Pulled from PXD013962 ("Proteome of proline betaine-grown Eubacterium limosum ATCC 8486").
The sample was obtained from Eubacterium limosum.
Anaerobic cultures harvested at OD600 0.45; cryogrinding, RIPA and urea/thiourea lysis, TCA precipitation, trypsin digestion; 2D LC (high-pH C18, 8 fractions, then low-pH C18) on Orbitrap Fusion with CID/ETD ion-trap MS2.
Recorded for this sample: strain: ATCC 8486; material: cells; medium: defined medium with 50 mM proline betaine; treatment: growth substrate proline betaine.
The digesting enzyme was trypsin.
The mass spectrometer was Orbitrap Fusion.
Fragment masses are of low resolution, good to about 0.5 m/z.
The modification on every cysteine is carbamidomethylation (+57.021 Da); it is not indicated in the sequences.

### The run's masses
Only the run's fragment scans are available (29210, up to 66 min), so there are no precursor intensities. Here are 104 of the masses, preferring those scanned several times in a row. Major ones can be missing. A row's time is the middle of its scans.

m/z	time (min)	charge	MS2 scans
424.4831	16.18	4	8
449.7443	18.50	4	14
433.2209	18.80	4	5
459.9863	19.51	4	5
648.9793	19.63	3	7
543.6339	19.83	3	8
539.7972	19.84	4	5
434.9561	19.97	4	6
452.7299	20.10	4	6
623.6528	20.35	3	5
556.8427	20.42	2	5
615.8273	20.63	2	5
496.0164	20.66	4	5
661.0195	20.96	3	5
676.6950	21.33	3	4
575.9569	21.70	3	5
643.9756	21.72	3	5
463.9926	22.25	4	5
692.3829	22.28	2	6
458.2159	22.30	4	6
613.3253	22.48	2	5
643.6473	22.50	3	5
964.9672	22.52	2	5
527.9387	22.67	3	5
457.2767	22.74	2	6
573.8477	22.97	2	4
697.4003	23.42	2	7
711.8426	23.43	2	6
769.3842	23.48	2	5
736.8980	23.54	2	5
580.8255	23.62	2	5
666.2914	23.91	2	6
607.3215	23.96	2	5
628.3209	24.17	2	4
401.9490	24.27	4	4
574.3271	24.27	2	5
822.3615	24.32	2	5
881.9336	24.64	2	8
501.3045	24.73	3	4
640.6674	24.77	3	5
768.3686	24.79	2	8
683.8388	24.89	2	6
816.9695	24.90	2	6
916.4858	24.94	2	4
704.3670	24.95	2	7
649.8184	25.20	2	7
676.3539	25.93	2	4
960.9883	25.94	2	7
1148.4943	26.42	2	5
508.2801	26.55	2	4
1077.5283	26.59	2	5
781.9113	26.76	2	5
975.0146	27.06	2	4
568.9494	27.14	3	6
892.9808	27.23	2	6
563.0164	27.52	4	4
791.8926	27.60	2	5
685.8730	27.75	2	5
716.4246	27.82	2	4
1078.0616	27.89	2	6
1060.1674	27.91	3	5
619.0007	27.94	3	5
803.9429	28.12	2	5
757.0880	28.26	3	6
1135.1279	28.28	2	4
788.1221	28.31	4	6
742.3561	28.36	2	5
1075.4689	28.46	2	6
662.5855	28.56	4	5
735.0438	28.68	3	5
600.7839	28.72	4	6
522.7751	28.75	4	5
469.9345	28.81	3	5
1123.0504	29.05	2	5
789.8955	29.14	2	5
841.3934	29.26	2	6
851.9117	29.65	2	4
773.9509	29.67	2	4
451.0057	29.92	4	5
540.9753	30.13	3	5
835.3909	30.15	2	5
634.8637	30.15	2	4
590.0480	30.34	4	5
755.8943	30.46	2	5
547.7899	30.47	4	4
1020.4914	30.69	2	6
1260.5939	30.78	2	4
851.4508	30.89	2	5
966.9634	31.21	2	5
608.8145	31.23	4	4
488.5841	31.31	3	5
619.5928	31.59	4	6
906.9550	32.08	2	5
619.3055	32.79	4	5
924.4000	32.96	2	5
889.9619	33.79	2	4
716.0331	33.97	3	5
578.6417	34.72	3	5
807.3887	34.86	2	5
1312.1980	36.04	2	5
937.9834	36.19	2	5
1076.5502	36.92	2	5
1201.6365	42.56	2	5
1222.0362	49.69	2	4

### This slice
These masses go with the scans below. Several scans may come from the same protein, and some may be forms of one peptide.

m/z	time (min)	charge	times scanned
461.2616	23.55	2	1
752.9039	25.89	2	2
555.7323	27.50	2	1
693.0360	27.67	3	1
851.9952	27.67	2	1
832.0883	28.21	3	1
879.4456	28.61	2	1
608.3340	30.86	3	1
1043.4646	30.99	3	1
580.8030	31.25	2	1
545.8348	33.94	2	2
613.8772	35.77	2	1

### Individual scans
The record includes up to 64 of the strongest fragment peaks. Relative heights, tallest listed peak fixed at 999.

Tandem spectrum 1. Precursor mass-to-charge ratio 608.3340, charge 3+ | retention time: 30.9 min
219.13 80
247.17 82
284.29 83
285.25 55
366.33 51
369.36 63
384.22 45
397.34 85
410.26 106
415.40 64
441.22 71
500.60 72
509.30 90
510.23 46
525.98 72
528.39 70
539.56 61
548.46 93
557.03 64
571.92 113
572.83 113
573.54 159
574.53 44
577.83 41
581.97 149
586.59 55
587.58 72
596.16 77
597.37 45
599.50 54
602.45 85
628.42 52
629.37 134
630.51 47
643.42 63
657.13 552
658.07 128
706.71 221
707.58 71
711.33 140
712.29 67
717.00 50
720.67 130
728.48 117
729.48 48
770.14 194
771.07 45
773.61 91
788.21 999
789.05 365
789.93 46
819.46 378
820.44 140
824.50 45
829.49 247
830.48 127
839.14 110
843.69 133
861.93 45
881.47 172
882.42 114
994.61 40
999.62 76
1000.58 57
Possible sequences: {"HFVPTELGITVTHLMK": "99%"}
From: DNA topoisomerase 1 (topA, A0AAC9QXI7)
Identified fragments: [(528.39, "y4+"), (629.37, "y5+"), (728.48, "y6+"), (829.49, "y7+"), (415.40, "y7++"), (999.62, "y9+"), (720.67, "y13++"), (770.14, "y14++"), (843.69, "y15++"), (384.22, "b3+"), (711.33, "b6+"), (824.50, "b7+"), (881.47, "b8+"), (441.22, "b8++"), (994.61, "b9+"), (548.46, "b10++"), (717.00, "b13++"), (773.61, "b14++"), (839.14, "b15++"), (602.45, "p-H2O+++"), (630.51, "y5+ iso1"), (712.29, "b6+ iso1"), (729.48, "y6+ iso1"), (830.48, "y7+ iso1"), (882.42, "b8+ iso1"), (1000.58, "y9+ iso1")]

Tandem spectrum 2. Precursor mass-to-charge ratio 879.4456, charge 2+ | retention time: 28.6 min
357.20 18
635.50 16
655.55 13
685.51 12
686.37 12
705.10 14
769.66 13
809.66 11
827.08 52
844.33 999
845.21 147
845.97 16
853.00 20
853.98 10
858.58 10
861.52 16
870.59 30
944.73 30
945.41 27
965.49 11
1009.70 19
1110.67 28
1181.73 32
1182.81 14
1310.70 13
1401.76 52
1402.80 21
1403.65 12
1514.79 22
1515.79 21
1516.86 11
Possible sequences: {"GYEVQATMGHVIDLPK": "90%"}
From: DNA topoisomerase 1 (topA, A0AAC9QXI7)
Identified fragments: [(1110.67, "y10+"), (1181.73, "y11+"), (1401.76, "b13+"), (1514.79, "b14+"), (870.59, "p-H2O++"), (1182.81, "y11+ iso1"), (1402.80, "b13+ iso1"), (1515.79, "b14+ iso1")]

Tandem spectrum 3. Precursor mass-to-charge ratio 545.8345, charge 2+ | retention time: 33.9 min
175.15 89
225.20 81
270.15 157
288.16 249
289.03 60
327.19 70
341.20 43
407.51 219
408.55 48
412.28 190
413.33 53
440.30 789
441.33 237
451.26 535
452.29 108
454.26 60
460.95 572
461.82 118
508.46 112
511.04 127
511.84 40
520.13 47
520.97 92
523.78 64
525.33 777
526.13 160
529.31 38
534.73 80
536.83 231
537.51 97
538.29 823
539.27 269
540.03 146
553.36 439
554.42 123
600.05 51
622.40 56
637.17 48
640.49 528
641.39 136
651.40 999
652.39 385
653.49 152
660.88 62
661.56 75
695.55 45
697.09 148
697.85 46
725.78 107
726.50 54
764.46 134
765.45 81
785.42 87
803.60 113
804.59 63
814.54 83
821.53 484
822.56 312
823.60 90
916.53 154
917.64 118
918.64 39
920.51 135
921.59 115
Possible sequences: {"GLVGLISYIR": "99%"}
From: DNA topoisomerase 1 (topA, A0AAC9QXI7)
Identified fragments: [(175.15, "y1+"), (288.16, "y2+"), (451.26, "y3+"), (538.29, "y4+"), (651.40, "y5+"), (764.46, "y6+"), (821.53, "y7+"), (920.51, "y8+"), (460.95, "y8++"), (270.15, "b3+"), (327.19, "b4+"), (440.30, "b5+"), (553.36, "b6+"), (640.49, "b7+"), (916.53, "b9+"), (622.40, "b7-H2O+"), (785.42, "b8-H2O+"), (412.28, "a5+"), (536.83, "p-H2O++"), (441.33, "b5+ iso1"), (452.29, "y3+ iso1"), (539.27, "y4+ iso1"), (554.42, "b6+ iso1"), (641.39, "b7+ iso1"), (652.39, "y5+ iso1"), (765.45, "y6+ iso1"), (822.56, "y7+ iso1")]

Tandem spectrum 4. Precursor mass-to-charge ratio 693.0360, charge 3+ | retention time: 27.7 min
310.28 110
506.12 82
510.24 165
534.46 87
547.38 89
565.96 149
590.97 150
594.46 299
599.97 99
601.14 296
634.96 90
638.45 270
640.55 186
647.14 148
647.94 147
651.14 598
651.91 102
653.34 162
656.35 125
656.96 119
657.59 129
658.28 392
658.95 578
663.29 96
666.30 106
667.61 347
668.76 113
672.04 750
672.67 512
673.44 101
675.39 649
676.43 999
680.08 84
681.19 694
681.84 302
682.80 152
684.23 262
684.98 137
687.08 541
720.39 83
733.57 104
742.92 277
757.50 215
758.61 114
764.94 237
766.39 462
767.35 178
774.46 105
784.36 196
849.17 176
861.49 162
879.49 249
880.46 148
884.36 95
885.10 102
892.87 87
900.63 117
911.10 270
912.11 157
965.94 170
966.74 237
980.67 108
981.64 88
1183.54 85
Possible sequences: {"QKPPLPFTTSTLQQEAYK": "99%"}
From: DNA topoisomerase 1 (topA, A0AAC9QXI7)
Identified fragments: [(310.28, "y2+"), (510.24, "y4+"), (638.45, "y5+"), (766.39, "y6+"), (879.49, "y7+"), (980.67, "y8+"), (534.46, "y9++"), (757.50, "y13++"), (911.10, "y16++"), (506.12, "b9++"), (599.97, "b11++"), (656.35, "b12++"), (720.39, "b13++"), (784.36, "b14++"), (849.17, "b15++"), (884.36, "b16++"), (861.49, "y7-H2O+"), (547.38, "b5-NH3+"), (590.97, "b11-H2O++"), (687.08, "p-H2O+++"), (767.35, "y6+ iso1"), (880.46, "y7+ iso1")]

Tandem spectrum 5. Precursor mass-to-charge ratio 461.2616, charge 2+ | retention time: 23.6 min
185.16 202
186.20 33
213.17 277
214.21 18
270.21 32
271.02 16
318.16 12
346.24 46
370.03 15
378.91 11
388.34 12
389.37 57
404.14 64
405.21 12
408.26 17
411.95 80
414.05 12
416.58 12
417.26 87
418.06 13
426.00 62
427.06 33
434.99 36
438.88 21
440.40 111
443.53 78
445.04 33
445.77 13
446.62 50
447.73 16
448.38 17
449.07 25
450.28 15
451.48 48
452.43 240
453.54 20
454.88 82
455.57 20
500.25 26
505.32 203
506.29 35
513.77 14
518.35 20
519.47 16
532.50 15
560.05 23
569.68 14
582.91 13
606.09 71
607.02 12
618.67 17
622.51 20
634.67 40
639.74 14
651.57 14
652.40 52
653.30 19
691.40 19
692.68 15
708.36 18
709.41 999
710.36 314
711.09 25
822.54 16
Possible sequences: {"VLGFTTQR": "99%"}
From: DNA topoisomerase 1 (topA, A0AAC9QXI7)
Identified fragments: [(404.14, "y3+"), (505.32, "y4+"), (652.40, "y5+"), (709.41, "y6+"), (411.95, "y7++"), (213.17, "b2+"), (270.21, "b3+"), (417.26, "b4+"), (500.25, "b5-H2O+"), (185.16, "a2+"), (389.37, "a4+"), (452.43, "p-H2O++"), (405.21, "y3+ iso1"), (506.29, "y4+ iso1"), (653.30, "y5+ iso1"), (710.36, "y6+ iso1")]

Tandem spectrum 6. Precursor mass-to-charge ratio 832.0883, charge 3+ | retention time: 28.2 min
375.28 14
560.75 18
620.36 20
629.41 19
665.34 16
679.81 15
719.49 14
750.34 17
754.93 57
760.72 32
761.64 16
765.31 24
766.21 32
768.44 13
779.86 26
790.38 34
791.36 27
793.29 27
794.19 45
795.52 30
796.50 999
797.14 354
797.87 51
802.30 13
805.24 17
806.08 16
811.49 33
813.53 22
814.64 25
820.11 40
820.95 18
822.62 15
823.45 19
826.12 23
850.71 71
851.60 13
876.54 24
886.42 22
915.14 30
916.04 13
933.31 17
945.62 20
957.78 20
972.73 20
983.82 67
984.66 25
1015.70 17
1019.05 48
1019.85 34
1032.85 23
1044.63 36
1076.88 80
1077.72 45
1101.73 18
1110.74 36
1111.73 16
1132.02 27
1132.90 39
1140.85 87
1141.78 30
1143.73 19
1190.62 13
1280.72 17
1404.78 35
Possible sequences: {"NVQDAHEGIRPSSVFNLPEEVR picked at isotope +1": "99%"}
From: DNA topoisomerase 1 (topA, A0AAC9QXI7)
Identified fragments: [(765.31, "y13++"), (850.71, "y15++"), (915.14, "y16++"), (983.82, "y17++"), (1019.05, "y18++"), (1076.88, "y19++"), (1140.85, "y20++"), (794.19, "b7+"), (876.54, "b16++"), (1110.74, "b20++")]

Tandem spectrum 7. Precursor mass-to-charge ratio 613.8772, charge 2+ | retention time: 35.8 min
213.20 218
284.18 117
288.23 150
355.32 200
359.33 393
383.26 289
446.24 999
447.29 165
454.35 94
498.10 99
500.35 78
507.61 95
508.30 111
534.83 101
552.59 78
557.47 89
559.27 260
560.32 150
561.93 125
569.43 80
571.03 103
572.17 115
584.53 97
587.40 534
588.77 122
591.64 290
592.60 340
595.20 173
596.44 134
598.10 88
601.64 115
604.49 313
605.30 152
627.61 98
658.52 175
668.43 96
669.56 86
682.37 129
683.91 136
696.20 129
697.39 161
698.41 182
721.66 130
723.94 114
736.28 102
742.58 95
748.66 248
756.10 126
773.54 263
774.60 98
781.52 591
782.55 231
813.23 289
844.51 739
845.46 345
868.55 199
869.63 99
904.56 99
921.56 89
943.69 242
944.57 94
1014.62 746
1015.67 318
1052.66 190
Possible sequences: {"IVAVADVLSALR": "99%"}
From: HDIG domain-containing protein (B2M23_02550, A0AAC9QRT1)
Identified fragments: [(288.23, "y2+"), (359.33, "y3+"), (446.24, "y4+"), (559.27, "y5+"), (658.52, "y6+"), (773.54, "y7+"), (844.51, "y8+"), (943.69, "y9+"), (1014.62, "y10+"), (557.47, "y11++"), (213.20, "b2+"), (284.18, "b3+"), (383.26, "b4+"), (454.35, "b5+"), (569.43, "b6+"), (668.43, "b7+"), (781.52, "b8+"), (868.55, "b9+"), (1052.66, "b11+"), (921.56, "b10-H2O+"), (355.32, "a4+"), (604.49, "p-H2O++"), (447.29, "y4+ iso1"), (774.60, "y7+ iso1"), (782.55, "b8+ iso1"), (845.46, "y8+ iso1"), (869.63, "b9+ iso1"), (944.57, "y9+ iso1"), (1015.67, "y10+ iso1")]

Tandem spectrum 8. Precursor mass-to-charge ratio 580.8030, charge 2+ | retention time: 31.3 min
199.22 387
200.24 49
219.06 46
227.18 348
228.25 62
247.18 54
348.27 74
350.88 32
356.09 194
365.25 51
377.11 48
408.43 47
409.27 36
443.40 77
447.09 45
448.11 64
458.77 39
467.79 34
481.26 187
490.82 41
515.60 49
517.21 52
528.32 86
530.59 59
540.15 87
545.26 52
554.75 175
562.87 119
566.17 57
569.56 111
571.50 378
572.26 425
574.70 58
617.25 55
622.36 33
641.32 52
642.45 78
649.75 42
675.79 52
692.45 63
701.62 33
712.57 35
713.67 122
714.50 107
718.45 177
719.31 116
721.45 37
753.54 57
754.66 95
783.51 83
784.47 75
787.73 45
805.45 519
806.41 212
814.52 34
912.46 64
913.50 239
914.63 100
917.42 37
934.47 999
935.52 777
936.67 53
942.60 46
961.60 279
Possible sequences: {"LLESFYGGFK": "99%"}
From: DNA topoisomerase 1 (topA, A0AAC9QXI7)
Identified fragments: [(718.45, "y6+"), (805.45, "y7+"), (934.47, "y8+"), (467.79, "y8++"), (227.18, "b2+"), (443.40, "b4+"), (753.54, "b6+"), (917.42, "y8-NH3+"), (199.22, "a2+"), (806.41, "y7+ iso1")]

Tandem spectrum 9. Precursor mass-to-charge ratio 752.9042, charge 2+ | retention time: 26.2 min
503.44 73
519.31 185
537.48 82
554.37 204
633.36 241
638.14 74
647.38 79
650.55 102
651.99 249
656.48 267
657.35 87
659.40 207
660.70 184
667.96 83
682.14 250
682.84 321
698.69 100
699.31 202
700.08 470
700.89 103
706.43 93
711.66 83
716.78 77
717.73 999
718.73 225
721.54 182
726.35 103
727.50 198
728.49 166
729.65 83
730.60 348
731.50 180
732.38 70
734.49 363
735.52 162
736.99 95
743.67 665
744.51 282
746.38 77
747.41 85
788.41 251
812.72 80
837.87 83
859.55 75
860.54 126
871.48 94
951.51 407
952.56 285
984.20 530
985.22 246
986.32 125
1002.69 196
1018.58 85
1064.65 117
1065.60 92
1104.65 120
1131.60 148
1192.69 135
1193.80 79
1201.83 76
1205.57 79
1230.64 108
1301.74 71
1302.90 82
Possible sequences: {"IAQQLYEGVEVAGK": "99%"}
From: DNA topoisomerase 1 (topA, A0AAC9QXI7)
Identified fragments: [(503.44, "y5+"), (659.40, "y7+"), (788.41, "y8+"), (951.51, "y9+"), (1064.65, "y10+"), (1192.69, "y11+"), (554.37, "b5+"), (1002.69, "b9+"), (1131.60, "b10+"), (1230.64, "b11+"), (1301.74, "b12+"), (743.67, "p-H2O++"), (952.56, "y9+ iso1"), (1065.60, "y10+ iso1"), (1193.80, "y11+ iso1")]

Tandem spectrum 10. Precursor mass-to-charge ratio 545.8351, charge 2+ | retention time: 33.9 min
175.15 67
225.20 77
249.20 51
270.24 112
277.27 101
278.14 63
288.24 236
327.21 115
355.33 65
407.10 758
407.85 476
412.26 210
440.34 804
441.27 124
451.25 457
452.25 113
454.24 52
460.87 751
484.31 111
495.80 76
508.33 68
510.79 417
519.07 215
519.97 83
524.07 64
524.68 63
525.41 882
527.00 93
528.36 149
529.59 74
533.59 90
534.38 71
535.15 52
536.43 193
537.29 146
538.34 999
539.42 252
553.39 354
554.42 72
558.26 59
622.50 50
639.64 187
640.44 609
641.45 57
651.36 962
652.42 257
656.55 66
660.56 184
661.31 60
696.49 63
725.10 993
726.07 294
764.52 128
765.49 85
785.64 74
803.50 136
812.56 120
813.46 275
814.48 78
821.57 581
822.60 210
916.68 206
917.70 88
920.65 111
Same precursor as scan 3 and at about the same time. Shared peaks include scan 3's y2+, y3+, y4+, y5+, y6+, y7+, y8+ and y8++.
Possible sequences: {"GLVGLISYIR": "99%"}
From: DNA topoisomerase 1 (topA, A0AAC9QXI7)
Identified fragments: [(175.15, "y1+"), (288.24, "y2+"), (451.25, "y3+"), (538.34, "y4+"), (651.36, "y5+"), (764.52, "y6+"), (821.57, "y7+"), (920.65, "y8+"), (460.87, "y8++"), (270.24, "b3+"), (327.21, "b4+"), (440.34, "b5+"), (553.39, "b6+"), (640.44, "b7+"), (803.50, "b8+"), (916.68, "b9+"), (508.33, "y9-H2O++"), (622.50, "b7-H2O+"), (785.64, "b8-H2O+"), (441.27, "b5+ iso1"), (452.25, "y3+ iso1"), (539.42, "y4+ iso1"), (554.42, "b6+ iso1"), (641.45, "b7+ iso1"), (652.42, "y5+ iso1"), (822.60, "y7+ iso1"), (917.70, "b9+ iso1")]

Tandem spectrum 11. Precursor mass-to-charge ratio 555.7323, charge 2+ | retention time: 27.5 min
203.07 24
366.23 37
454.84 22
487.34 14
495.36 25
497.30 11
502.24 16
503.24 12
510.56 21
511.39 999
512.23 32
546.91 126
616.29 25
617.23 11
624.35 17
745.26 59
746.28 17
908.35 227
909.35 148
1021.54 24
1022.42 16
Possible sequences: unidentified

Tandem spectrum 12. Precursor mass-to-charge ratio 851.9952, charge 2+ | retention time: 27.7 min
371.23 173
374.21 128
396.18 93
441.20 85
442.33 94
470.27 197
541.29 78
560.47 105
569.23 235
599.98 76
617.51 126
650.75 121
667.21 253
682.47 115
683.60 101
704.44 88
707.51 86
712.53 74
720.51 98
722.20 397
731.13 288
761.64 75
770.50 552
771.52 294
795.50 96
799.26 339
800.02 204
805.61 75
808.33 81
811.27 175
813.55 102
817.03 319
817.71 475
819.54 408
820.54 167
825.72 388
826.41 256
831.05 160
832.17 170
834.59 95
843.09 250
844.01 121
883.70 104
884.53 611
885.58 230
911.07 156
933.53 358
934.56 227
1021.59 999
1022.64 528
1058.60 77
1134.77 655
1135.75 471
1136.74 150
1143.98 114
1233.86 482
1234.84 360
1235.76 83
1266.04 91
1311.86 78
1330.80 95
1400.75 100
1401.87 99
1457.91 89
Possible sequences: {"LEQVVLHNPISVAGVK": "99%"}
From: DNA topoisomerase 1 (topA, A0AAC9QXI7)
Identified fragments: [(374.21, "y4+"), (560.47, "y6+"), (770.50, "y8+"), (884.53, "y9+"), (1021.59, "y10+"), (1134.77, "y11+"), (1233.86, "y12+"), (617.51, "y12++"), (667.21, "y13++"), (731.13, "y14++"), (795.50, "y15++"), (371.23, "b3+"), (470.27, "b4+"), (569.23, "b5+"), (682.47, "b6+"), (819.54, "b7+"), (933.53, "b8+"), (1400.75, "b13+"), (1457.91, "b14+"), (1311.86, "b12-H2O+"), (442.33, "a4+"), (541.29, "a5+"), (843.09, "p-H2O++"), (771.52, "y8+ iso1"), (820.54, "b7+ iso1"), (885.58, "y9+ iso1"), (934.56, "b8+ iso1"), (1022.64, "y10+ iso1"), (1135.75, "y11+ iso1"), (1234.84, "y12+ iso1"), (1401.87, "b13+ iso1")]

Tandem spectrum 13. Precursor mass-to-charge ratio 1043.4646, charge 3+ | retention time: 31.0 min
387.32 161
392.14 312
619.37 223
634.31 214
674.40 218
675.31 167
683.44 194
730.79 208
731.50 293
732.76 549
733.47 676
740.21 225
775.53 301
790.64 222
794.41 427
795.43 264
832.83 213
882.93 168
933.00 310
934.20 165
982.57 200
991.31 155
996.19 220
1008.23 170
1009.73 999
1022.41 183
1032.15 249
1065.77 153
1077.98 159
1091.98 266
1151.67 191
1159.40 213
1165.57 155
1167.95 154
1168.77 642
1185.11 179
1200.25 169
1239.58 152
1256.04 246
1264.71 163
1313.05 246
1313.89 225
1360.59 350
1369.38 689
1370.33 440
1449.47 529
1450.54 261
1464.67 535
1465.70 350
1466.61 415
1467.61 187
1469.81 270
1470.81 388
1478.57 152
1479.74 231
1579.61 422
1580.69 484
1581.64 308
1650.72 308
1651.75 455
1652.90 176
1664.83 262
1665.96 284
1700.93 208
Possible sequences: {"ELDHAQEAAAEVTIADPESDEICELCGR": "90%"}
From: DNA topoisomerase 1 (topA, A0AAC9QXI7)
Identified fragments: [(392.14, "y3+"), (634.31, "y5+"), (794.41, "y6+"), (1151.67, "y9+"), (1464.67, "y12+"), (732.76, "y12++"), (1579.61, "y13+"), (790.64, "y13++"), (1650.72, "y14+"), (933.00, "y16++"), (982.57, "y17++"), (1165.57, "b11+"), (1264.71, "b12+"), (683.44, "b13++"), (740.21, "b14++"), (775.53, "b15++"), (1664.83, "b16+"), (832.83, "b16++"), (1167.95, "b22++"), (1313.05, "b24++"), (1369.38, "b25++"), (1449.47, "b26++"), (1465.70, "y12+ iso1"), (1580.69, "y13+ iso1"), (1665.96, "b16+ iso1")]

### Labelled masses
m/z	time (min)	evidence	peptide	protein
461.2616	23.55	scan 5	VLGFTTQR	topA
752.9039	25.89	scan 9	IAQQLYEGVEVAGK	topA
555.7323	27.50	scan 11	unknown	-
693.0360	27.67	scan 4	QKPPLPFTTSTLQQEAYK	topA
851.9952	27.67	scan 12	LEQVVLHNPISVAGVK	topA
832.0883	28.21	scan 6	NVQDAHEGIRPSSVFNLPEEVR picked at isotope +1	topA
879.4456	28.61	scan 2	GYEVQATMGHVIDLPK	topA
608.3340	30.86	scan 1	HFVPTELGITVTHLMK	topA
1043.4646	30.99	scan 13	ELDHAQEAAAEVTIADPESDEICELCGR	topA
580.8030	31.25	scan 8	LLESFYGGFK	topA
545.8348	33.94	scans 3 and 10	GLVGLISYIR	topA
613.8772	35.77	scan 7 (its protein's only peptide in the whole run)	IVAVADVLSALR	HDIG domain-containing protein (A0AAC9QRT1) (rests on one peptide)

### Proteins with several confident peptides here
- Scans 1, 2, 3, 4, 5, 6, 8, 9, 10, 12 and 13: 10 peptides of DNA topoisomerase 1 (topA, A0AAC9QXI7). These scans cover residues 24-39, 229-244, 250-275, 279-302, 341-362, 500-515, 547-556 and 558-585 of its 692 residues.